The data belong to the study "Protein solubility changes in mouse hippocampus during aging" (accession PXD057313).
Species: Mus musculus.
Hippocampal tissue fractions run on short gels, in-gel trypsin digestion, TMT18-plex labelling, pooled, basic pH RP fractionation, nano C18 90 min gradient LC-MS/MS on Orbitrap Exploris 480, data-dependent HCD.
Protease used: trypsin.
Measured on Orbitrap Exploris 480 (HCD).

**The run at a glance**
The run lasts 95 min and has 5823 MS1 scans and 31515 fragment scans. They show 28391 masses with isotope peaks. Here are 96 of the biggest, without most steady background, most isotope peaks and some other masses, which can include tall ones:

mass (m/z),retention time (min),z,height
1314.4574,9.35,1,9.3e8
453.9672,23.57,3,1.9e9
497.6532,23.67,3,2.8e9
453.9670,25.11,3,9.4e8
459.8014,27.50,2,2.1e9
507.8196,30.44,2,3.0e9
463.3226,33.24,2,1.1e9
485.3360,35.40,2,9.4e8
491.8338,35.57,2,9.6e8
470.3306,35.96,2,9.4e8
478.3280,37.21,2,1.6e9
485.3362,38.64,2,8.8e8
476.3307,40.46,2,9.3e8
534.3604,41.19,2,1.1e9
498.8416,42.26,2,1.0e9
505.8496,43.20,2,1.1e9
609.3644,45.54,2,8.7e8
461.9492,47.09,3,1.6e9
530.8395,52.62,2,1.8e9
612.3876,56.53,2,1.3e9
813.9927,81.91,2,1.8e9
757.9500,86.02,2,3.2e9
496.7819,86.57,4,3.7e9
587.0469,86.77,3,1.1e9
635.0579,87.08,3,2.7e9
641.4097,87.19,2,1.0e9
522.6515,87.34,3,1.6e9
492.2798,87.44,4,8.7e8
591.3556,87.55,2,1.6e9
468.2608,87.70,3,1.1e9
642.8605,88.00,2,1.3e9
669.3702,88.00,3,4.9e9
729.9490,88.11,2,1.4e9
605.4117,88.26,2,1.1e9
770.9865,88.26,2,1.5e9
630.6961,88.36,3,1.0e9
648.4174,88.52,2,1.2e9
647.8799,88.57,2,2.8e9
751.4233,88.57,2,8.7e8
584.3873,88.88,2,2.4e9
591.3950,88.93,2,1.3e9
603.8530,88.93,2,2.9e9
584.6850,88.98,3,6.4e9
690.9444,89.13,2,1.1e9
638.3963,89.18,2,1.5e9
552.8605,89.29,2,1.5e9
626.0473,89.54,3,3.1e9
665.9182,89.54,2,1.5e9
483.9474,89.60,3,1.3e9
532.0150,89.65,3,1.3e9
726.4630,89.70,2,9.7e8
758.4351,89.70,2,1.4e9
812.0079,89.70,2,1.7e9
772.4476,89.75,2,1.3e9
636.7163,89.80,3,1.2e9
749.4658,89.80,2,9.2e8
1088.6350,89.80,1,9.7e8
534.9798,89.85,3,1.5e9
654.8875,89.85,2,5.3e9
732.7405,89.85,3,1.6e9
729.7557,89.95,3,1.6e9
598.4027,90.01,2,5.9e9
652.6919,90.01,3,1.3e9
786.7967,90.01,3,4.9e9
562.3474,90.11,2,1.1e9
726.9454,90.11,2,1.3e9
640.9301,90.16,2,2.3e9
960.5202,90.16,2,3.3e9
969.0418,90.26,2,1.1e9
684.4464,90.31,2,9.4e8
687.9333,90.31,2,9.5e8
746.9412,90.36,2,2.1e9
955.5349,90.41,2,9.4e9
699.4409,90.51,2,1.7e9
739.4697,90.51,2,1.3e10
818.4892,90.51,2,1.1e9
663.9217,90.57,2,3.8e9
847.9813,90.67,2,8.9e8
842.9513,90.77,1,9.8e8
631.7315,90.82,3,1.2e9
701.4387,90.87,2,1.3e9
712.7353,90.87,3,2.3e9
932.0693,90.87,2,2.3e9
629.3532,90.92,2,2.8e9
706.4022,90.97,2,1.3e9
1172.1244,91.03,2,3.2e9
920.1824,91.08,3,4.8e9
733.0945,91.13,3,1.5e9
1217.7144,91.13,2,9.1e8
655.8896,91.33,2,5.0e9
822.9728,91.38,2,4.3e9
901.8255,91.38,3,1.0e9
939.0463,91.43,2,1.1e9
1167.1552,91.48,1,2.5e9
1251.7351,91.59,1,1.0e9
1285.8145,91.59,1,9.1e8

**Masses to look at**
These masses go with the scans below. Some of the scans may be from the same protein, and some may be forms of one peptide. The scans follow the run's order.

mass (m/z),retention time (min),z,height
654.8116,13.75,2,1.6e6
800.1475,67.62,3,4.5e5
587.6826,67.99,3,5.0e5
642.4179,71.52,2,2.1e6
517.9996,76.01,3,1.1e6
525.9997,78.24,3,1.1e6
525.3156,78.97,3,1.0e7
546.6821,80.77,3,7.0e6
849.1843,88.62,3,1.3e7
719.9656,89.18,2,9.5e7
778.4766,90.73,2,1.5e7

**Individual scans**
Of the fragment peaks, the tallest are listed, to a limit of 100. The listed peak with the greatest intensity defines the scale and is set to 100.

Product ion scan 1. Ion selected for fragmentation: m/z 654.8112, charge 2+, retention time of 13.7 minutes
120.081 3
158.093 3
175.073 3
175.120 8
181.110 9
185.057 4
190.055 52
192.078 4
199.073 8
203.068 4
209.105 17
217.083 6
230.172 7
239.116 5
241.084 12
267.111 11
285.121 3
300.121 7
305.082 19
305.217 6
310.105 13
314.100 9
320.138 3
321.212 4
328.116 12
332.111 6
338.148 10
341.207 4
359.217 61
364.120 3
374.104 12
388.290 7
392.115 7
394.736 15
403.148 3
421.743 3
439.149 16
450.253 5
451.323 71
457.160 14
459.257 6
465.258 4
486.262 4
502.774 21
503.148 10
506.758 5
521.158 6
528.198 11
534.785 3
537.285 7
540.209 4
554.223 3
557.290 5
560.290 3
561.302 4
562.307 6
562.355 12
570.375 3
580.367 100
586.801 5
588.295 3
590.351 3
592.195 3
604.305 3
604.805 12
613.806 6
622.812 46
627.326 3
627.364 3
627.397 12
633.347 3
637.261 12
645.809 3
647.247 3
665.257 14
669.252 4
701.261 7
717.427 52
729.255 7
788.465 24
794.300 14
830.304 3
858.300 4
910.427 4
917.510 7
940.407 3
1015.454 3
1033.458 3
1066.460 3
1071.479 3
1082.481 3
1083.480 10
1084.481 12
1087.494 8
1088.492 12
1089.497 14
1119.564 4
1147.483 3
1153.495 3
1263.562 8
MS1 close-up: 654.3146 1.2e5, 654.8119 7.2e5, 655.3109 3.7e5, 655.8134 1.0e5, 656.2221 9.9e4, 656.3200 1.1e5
Assignments: 175.073 is int. DS-CO, 181.110 is int. AH-CO, 185.057 is int. DS-H2O, 190.055 is b1+, 199.073 is int. SE-H2O, 203.068 is int. DS, 209.105 is int. AH, 217.083 is int. SE, 239.116 is int. HE-CO, 241.084 is b2-CH4SO+, 267.111 is int. HE, 305.082 is b2+, 305.217 is intact tag, 314.100 is int. DSE-H2O, 320.138 is int. EAH-H2O, 328.116 is b3-CH4SO+, 332.111 is int. DSE, 338.148 is int. EAH, 364.120 is a3+, 374.104 is b3-H2O+, 392.115 is b3+, 394.736 is y4++, 403.148 is int. DSEA, 450.253 is y5-H2O++, 451.323 is y1+, 457.160 is b4-CH4SO+, 459.257 is y5++, 502.774 is y6++, 503.148 is b4-H2O+, 521.158 is b4+, 528.198 is b5-CH4SO+, 560.290 is y7++, 562.355 is y2-H2O+, 580.367 is y2+, 592.195 is b5+, 622.812 is precursor-CH4SO++, 645.809 is precursor-H2O++, 665.257 is b6-CH4SO+, 701.261 is a6+, 717.427 is y3+, 729.255 is b6+, 788.465 is y4+, 794.300 is b7-CH4SO+, 830.304 is a7+, 858.300 is b7+, 917.510 is y5+, 1119.564 is y7+
Candidate peptides:
  [Acetyl]-M[Oxidation]DSEAHEK[TMTpro] [very strong]
From: Mitochondrial nicotinamide adenine dinucleotide transporter SLC25A51 (Slc25a51, Q5HZI9)

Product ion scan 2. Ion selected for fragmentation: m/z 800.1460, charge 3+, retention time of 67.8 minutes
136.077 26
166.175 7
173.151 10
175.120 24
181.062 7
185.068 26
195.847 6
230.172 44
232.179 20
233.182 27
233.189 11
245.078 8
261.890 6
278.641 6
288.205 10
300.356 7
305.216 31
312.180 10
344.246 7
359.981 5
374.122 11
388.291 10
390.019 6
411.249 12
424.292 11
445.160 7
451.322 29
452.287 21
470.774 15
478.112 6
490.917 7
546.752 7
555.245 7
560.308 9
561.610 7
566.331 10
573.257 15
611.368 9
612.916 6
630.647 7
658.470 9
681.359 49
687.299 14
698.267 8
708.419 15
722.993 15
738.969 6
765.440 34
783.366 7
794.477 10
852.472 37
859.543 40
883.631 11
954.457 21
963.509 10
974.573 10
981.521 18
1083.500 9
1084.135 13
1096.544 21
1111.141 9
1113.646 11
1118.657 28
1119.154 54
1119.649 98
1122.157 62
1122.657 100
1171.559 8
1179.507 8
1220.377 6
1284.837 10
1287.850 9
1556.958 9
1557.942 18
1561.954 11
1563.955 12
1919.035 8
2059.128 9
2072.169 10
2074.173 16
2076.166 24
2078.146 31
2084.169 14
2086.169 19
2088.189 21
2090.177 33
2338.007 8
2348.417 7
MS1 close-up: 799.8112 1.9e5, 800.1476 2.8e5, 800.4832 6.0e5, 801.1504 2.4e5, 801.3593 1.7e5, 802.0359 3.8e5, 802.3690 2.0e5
Assignments: 305.216 is intact tag, 424.292 is a1+, 451.322 is y1+, 452.287 is b1+, 566.331 is b2+, 658.470 is y3++, 681.359 is b3+, 722.993 is y4++, 794.477 is precursor-NH3+++, 859.543 is y7++, 883.631 is y2+, 954.457 is b6+, 1083.500 is b7+
Candidate peptides:
  [TMTpro]-FNDGTDEK[TMTpro]K[TMTpro]K[TMTpro] [very strong]
From: ATP synthase F(1) complex subunit alpha, mitochondrial (Atp5f1a, Q03265)

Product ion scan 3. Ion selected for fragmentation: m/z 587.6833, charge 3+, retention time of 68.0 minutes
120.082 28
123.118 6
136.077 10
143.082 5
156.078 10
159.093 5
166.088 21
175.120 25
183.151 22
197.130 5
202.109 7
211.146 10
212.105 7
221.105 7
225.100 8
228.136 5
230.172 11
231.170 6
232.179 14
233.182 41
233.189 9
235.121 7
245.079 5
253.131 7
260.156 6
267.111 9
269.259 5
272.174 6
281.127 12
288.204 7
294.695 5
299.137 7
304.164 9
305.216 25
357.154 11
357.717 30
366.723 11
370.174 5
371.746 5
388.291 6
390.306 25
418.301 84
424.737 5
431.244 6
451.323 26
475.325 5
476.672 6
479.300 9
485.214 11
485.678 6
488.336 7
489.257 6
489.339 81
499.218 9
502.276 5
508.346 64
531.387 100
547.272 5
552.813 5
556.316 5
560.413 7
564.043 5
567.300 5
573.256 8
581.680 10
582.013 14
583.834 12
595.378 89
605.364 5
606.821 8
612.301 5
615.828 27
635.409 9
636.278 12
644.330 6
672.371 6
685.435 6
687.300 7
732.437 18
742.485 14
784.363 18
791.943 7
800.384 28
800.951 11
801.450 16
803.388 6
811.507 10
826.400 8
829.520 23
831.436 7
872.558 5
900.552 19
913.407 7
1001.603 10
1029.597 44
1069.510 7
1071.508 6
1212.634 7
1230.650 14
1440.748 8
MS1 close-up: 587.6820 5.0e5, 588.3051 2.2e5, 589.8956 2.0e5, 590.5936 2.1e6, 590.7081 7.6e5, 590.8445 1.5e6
Assignments: 183.151 is int. LP-CO, 211.146 is int. LP, 212.105 is int. PGG, 225.100 is int. HS, 267.111 is int. EH, 299.137 is int. PGGS, 305.216 is intact tag, 357.717 is y4-H2O++, 366.723 is y4++, 370.174 is int. PGGSA, 390.306 is a1+, 418.301 is b1+, 431.244 is y5++, 451.323 is y1+, 499.218 is int. PGGSAE, 508.346 is y2+, 531.387 is b2+, 567.300 is y9++, 581.680 is precursor-H2O+++, 582.013 is precursor-H2O+++ 13C, 583.834 is b9++, 595.378 is y3+, 606.821 is y10-H2O++, 615.828 is y10++, 672.371 is y11++, 732.437 is y4+, 742.485 is b5+, 811.507 is b6-H2O+, 829.520 is b6+, 872.558 is a7+, 900.552 is b7+, 1001.603 is a8+, 1029.597 is b8+, 1212.634 is y10-H2O+, 1230.650 is y10+
Candidate peptides:
  [TMTpro]-ILPGGSAEHSGK[TMTpro] [very strong]
From: Protein piccolo (Pclo, Q9QYX7)

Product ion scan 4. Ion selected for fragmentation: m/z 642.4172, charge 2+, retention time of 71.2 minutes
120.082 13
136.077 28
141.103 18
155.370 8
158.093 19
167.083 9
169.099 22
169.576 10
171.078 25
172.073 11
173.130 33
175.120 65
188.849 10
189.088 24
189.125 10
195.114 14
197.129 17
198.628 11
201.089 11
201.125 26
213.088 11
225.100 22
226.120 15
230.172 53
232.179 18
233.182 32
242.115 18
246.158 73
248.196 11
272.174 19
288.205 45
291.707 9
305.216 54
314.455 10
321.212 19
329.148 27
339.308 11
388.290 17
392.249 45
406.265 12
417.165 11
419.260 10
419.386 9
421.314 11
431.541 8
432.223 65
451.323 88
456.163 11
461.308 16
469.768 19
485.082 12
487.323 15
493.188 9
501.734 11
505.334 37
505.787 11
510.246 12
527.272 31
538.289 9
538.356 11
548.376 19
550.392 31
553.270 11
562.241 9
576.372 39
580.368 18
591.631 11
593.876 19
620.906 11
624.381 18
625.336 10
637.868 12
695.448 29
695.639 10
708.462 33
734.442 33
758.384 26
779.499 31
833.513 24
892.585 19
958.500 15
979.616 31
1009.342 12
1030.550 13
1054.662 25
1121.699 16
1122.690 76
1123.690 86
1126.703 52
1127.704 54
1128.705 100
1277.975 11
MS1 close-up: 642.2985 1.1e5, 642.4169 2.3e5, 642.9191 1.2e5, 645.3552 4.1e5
Assignments: 305.216 is intact tag, 392.249 is b1+, 451.323 is y1+, 487.323 is b2-H2O+, 505.334 is b2+, 538.356 is y2+, 548.376 is a3+, 576.372 is b3+, 708.462 is y4+, 779.499 is y5+, 833.513 is b6+, 892.585 is y6+
Candidate peptides:
  [TMTpro]-SLAVASK[TMTpro] [weak]
From: Rho guanine nucleotide exchange factor 16 (Arhgef16, Q3U5C8), if the peptide is right

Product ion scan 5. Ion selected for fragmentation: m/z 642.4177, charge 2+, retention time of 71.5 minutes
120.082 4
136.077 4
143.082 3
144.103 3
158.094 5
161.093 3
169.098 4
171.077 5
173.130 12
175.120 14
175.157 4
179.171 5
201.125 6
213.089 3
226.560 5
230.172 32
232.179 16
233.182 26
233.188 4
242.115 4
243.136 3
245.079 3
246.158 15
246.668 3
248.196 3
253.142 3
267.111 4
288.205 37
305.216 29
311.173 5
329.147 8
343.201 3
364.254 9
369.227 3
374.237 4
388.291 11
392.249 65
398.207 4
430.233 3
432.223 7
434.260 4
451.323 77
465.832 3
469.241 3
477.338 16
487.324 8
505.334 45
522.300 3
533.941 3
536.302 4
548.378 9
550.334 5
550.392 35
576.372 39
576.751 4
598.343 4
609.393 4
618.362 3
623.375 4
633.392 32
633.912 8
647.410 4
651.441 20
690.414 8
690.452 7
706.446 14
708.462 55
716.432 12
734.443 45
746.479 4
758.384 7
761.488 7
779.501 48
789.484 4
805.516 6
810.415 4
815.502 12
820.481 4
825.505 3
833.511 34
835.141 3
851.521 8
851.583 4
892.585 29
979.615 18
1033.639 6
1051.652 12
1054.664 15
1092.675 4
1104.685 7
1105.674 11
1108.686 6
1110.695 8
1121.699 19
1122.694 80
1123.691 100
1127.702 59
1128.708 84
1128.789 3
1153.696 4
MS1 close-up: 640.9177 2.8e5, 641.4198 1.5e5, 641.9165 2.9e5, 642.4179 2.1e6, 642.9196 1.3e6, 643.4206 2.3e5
Assignments: 305.216 is intact tag, 364.254 is a1+, 392.249 is b1+, 451.323 is y1+, 477.338 is a2+, 487.324 is b2-H2O+, 505.334 is b2+, 548.378 is a3+, 576.372 is b3+, 609.393 is y3+, 690.452 is y4-H2O+, 708.462 is y4+, 746.479 is b5+, 761.488 is y5-H2O+, 779.501 is y5+, 805.516 is a6+, 815.502 is b6-H2O+, 833.511 is b6+, 892.585 is y6+
Candidate peptides:
  [TMTpro]-SLAVASK[TMTpro] [strong]
From: Rho guanine nucleotide exchange factor 16 (Arhgef16, Q3U5C8)

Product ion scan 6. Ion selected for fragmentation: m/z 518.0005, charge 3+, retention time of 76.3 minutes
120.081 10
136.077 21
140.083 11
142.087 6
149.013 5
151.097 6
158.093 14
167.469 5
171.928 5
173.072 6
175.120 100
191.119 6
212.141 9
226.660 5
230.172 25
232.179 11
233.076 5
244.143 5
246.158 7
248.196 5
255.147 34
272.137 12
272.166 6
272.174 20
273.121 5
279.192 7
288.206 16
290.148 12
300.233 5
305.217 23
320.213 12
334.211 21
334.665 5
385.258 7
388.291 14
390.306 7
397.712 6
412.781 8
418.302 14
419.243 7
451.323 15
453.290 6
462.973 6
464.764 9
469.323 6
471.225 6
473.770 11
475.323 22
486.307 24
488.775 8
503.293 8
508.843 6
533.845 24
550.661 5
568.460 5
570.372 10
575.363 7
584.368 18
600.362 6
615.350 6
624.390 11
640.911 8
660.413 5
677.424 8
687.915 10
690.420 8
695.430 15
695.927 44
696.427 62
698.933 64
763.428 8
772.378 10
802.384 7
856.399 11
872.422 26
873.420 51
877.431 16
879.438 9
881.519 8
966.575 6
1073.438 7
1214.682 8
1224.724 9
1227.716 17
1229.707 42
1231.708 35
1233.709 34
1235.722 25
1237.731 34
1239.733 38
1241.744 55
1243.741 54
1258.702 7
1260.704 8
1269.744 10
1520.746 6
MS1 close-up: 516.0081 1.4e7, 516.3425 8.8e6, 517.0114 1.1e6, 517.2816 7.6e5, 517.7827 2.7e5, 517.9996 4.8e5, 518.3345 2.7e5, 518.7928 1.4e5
Assignments: 158.093 is y1-NH3+, 175.120 is y1+, 255.147 is y2-NH3+, 272.174 is y2+, 305.217 is intact tag, 385.258 is y3+, 412.781 is b2++, 469.323 is b3++, 486.307 is y4+, 533.845 is b4++, 575.363 is b5-H2O++, 584.368 is b5++, 615.350 is y5+, 640.911 is b6++
Candidate peptides:
  [TMTpro]-SK[TMTpro]LETLPR [very strong]
From: GRIP and coiled-coil domain-containing protein 2 (Gcc2, Q8CHG3)

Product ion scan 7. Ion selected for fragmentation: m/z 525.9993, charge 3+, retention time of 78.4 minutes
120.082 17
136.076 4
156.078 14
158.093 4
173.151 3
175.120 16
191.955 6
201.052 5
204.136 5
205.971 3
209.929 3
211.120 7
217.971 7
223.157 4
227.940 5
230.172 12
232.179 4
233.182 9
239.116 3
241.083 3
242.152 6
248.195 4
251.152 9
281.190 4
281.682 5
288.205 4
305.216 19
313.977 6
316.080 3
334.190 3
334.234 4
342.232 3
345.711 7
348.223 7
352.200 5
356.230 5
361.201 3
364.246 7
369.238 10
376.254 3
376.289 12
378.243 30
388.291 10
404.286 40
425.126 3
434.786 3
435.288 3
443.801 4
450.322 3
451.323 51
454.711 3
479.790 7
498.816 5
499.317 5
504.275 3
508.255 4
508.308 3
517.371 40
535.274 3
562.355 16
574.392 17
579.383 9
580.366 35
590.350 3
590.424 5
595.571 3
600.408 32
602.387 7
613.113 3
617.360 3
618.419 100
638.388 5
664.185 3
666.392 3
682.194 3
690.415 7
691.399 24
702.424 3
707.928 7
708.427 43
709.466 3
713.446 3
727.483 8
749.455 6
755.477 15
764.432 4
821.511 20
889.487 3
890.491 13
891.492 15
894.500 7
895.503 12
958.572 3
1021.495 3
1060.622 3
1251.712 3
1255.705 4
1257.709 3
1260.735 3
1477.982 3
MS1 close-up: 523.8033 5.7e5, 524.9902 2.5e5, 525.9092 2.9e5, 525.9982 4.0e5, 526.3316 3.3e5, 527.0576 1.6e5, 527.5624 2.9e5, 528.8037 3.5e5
Assignments: 211.120 is int. TH-CO, 223.157 is int. HL-CO, 239.116 is int. TH, 242.152 is int. LQ, 251.152 is int. HL, 281.682 is y2-H2O++, 305.216 is intact tag, 334.190 is int. ITH-H2O, 345.711 is y3-H2O++, 352.200 is int. ITH, 369.238 is b4-H2O++, 376.289 is a1+, 378.243 is b4++, 404.286 is b1+, 434.786 is b5++, 435.288 is b5++ 13C, 451.323 is y1+, 479.790 is y5++, 498.816 is b6++, 499.317 is b6++ 13C, 508.255 is int. HLQE, 517.371 is b2+, 562.355 is y2-H2O+, 580.366 is y2+, 590.424 is a3+, 600.408 is b3-H2O+, 618.419 is b3+, 690.415 is y3-H2O+, 691.399 is y3-NH3+, 708.427 is y3+, 727.483 is a4+, 755.477 is b4+, 821.511 is y4+, 958.572 is y5+
Candidate peptides:
  [TMTpro]-VITHLQEK[TMTpro] [very strong]
From: Golgin subfamily A member 1 (Golga1, Q9CW79)

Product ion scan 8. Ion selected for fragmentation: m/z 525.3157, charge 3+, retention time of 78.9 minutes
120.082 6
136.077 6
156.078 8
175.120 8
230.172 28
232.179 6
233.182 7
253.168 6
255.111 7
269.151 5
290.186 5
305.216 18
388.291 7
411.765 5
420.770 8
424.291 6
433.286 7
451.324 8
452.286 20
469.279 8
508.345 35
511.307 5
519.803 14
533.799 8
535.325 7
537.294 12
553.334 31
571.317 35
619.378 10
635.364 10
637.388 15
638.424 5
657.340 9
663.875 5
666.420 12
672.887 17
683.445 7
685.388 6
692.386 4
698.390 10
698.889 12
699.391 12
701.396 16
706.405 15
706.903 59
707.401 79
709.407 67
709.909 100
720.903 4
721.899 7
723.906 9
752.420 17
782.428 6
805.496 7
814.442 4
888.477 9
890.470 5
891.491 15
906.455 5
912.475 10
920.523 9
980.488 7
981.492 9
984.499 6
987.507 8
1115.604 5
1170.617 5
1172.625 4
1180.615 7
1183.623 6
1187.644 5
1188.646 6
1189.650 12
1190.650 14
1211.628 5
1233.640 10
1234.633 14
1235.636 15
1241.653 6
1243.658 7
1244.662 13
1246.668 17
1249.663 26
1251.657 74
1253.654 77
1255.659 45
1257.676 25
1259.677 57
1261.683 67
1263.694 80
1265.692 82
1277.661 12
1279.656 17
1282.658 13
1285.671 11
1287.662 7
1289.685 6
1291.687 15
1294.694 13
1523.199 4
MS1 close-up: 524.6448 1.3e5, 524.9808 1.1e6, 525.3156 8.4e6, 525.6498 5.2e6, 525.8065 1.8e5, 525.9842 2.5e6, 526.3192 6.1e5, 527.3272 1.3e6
Assignments: 120.082 is imm. F, 305.216 is intact tag, 411.765 is b4++, 424.291 is a1+, 451.324 is y1+, 452.286 is b1+, 469.279 is b5++, 508.345 is y2+, 511.307 is y6++, 533.799 is b6++, 535.325 is b2-H2O+, 553.334 is b2+, 619.378 is y3-H2O+, 637.388 is y3+, 638.424 is a3+, 666.420 is b3+, 752.420 is y4+, 805.496 is b4-NH3+, 891.491 is y5-NH3+, 920.523 is b5-NH3+
Candidate peptides:
  [TMTpro]-FTLRDEGK[TMTpro] [strong]
From: Eukaryotic peptide chain release factor GTP-binding subunit ERF3B (Gspt2, Q149F3) (or a close relative)

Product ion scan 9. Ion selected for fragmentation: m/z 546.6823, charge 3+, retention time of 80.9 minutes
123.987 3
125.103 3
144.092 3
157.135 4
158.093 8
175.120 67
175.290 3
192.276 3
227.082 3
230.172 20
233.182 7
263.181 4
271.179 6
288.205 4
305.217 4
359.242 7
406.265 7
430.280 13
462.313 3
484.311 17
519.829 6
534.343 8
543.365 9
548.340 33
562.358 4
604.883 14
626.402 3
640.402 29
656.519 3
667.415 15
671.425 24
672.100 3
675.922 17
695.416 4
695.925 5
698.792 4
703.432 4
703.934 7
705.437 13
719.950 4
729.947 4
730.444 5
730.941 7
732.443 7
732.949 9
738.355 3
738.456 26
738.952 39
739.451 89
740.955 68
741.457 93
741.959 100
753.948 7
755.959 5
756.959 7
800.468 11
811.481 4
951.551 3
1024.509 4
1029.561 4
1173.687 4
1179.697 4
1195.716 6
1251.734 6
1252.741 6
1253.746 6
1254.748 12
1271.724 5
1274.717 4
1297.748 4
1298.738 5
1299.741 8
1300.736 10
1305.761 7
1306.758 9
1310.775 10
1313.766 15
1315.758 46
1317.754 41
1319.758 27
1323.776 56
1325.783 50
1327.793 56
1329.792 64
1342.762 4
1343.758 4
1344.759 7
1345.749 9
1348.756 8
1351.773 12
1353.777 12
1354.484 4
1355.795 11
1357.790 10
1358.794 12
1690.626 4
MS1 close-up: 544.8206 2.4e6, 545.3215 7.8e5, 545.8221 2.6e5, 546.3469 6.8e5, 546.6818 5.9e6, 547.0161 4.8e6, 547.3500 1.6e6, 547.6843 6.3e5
Assignments: 158.093 is y1-NH3+, 175.120 is y1+, 271.179 is y2-NH3+, 288.205 is y2+, 305.217 is intact tag, 359.242 is y3+, 406.265 is b1+, 430.280 is y4+, 484.311 is b3++, 543.365 is y5+, 548.340 is b4++, 604.883 is b5++, 640.402 is b6++, 671.425 is y6+, 675.922 is b7++, 800.468 is y7+
Candidate peptides:
  [TMTpro]-TK[TMTpro]EQLAALR [very strong]
From: ATPase inhibitor, mitochondrial (Atp5if1, O35143)

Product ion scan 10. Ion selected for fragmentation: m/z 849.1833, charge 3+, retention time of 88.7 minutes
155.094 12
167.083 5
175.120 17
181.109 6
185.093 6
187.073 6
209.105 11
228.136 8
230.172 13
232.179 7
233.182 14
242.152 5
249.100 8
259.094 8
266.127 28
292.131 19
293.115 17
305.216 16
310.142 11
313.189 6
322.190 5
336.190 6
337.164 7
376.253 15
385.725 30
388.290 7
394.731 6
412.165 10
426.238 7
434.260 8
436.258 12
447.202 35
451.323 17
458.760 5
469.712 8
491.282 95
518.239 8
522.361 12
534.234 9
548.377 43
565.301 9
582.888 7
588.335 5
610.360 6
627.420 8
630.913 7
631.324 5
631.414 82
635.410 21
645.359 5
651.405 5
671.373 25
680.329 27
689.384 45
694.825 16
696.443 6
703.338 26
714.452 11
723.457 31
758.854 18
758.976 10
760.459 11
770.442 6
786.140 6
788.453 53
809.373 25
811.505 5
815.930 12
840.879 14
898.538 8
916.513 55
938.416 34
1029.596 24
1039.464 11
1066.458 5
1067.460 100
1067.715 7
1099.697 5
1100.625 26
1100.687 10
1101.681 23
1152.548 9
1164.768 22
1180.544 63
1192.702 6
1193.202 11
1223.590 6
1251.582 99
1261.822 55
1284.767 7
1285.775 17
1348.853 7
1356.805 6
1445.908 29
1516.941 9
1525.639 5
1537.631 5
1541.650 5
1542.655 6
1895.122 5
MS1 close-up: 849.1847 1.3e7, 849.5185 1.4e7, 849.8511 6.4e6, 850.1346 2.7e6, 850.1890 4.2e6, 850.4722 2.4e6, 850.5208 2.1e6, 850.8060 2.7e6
Assignments: 305.216 is intact tag, 313.189 is int. QLA, 376.253 is b1+, 426.238 is int. PTVQ, 451.323 is y1+, 491.282 is b2+, 548.377 is y2+, 582.888 is y5++, 588.335 is b3+, 610.360 is int. PTVQLA, 627.420 is int. PPK[TMTpro], 631.414 is y6++, 635.410 is y3+, 671.373 is b4-H2O+, 689.384 is b4+, 714.452 is y8-H2O++, 723.457 is y8++, 758.976 is y9++, 760.459 is a5+, 770.442 is b5-H2O+, 788.453 is b5+, 811.505 is int. PSPPK[TMTpro], 898.538 is int. PSPPK[TMTpro]S, 916.513 is b6+, 1029.596 is b7+, 1067.715 is y4+, 1100.625 is b8+, 1164.768 is y5+, 1261.822 is y6+, 1348.853 is y7+, 1445.908 is y8+, 1516.941 is y9+
Candidate peptides:
  [TMTpro]-ADPTVQLAPSPPK[TMTpro]SPK[TMTpro] [very strong]
From: Protein piccolo (Pclo, Q9QYX7)

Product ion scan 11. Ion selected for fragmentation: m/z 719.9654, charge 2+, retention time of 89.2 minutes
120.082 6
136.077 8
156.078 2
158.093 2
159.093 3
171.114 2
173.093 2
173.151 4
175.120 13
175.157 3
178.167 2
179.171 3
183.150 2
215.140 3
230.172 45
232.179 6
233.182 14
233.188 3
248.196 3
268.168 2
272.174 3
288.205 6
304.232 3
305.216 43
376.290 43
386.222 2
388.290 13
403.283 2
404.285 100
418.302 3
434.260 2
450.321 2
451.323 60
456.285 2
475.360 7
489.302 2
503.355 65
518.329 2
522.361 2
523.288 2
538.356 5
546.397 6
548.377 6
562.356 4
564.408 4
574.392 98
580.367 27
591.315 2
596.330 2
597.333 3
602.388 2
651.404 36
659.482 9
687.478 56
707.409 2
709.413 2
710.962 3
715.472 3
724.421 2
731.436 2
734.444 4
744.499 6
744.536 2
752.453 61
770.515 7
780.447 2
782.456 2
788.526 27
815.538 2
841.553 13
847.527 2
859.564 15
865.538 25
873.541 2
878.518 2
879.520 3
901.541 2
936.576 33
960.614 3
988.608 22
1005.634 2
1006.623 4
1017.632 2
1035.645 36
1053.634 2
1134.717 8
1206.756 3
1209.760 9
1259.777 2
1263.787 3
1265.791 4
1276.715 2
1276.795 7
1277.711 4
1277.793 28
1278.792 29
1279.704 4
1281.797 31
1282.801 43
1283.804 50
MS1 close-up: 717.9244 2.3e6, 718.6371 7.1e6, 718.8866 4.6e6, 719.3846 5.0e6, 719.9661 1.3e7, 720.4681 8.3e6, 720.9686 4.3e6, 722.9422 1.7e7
Assignments: 171.114 is int. VA, 173.093 is int. TA, 215.140 is int. IT, 305.216 is intact tag, 376.290 is a1+, 404.285 is b1+, 451.323 is y1+, 475.360 is a2+, 503.355 is b2+, 518.329 is y7++, 546.397 is a3+, 562.356 is y2-H2O+, 574.392 is b3+, 580.367 is y2+, 651.404 is y3+, 659.482 is a4+, 687.478 is b4+, 710.962 is precursor-H2O++, 734.444 is y4-H2O+, 752.453 is y4+, 770.515 is b5-H2O+, 788.526 is b5+, 841.553 is b6-H2O+, 847.527 is y5-H2O+, 859.564 is b6+, 865.538 is y5+, 936.576 is y6+, 960.614 is a7+, 988.608 is b7+, 1017.632 is y7-H2O+, 1035.645 is y7+
Candidate peptides:
  [TMTpro]-VVAITAEK[TMTpro] [very strong]
From: Serine/threonine-protein phosphatase CPPED1 (Cpped1, Q8BFS6)

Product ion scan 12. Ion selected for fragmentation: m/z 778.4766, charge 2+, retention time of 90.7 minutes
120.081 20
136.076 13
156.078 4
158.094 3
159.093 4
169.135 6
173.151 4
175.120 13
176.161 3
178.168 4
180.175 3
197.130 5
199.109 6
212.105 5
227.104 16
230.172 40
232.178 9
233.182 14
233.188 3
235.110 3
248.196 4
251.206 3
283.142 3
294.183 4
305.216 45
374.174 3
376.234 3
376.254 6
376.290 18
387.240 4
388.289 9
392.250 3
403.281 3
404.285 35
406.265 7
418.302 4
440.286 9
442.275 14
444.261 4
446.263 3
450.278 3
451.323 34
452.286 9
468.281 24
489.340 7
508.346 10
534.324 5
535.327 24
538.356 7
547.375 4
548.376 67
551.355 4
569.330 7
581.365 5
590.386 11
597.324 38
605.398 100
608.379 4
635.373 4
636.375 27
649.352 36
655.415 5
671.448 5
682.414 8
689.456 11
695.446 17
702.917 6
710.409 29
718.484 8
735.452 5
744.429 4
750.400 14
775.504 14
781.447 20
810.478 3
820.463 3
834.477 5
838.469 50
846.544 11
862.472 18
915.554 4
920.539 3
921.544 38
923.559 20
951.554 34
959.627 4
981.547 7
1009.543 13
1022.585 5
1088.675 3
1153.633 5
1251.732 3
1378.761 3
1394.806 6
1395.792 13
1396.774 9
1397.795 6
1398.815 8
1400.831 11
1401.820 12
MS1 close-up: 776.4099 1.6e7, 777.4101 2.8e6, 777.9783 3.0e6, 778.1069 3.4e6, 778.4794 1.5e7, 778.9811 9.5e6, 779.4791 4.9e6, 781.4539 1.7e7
Assignments: 136.076 is imm. Y, 305.216 is intact tag, 440.286 is a1+, 451.323 is y1+, 468.281 is b1+, 508.346 is y2+, 569.330 is a2+, 597.324 is b2+, 605.398 is y3+, 682.414 is a3+, 710.409 is b3+, 718.484 is y4+, 775.504 is y5+, 781.447 is b4+, 810.478 is a5+, 820.463 is b5-H2O+, 838.469 is b5+, 846.544 is y6+, 923.559 is a6+, 951.554 is b6+, 959.627 is y7+, 1088.675 is y8+
Candidate peptides:
  [TMTpro]-YELAGLPGK[TMTpro] [very strong]
From: Metabotropic glycine receptor (Gpr158, Q8C419)

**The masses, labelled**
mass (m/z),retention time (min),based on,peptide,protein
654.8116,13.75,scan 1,[Acetyl]-M[Oxidation]DSEAHEK[TMTpro],Slc25a51
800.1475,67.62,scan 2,[TMTpro]-FNDGTDEK[TMTpro]K[TMTpro]K[TMTpro],Atp5f1a
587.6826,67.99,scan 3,[TMTpro]-ILPGGSAEHSGK[TMTpro],Pclo
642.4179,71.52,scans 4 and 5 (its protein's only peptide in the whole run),[TMTpro]-SLAVASK[TMTpro],Arhgef16 (rests on one peptide)
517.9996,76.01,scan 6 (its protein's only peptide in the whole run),[TMTpro]-SK[TMTpro]LETLPR,Gcc2 (rests on one peptide)
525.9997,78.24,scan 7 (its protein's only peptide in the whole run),[TMTpro]-VITHLQEK[TMTpro],Golga1 (rests on one peptide)
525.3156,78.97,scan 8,[TMTpro]-FTLRDEGK[TMTpro],Gspt2 (or a close relative)
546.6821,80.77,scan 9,[TMTpro]-TK[TMTpro]EQLAALR,Atp5if1
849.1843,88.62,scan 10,[TMTpro]-ADPTVQLAPSPPK[TMTpro]SPK[TMTpro],Pclo
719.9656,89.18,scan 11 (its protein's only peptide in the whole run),[TMTpro]-VVAITAEK[TMTpro],Cpped1 (rests on one peptide)
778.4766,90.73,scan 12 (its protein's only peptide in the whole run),[TMTpro]-YELAGLPGK[TMTpro],Gpr158 (rests on one peptide)

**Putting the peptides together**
- Scans 3 and 10: 2 peptides of Protein piccolo (Pclo, Q9QYX7). These scans cover residues 3536-3551 and 4465-4476 of its 5068 residues.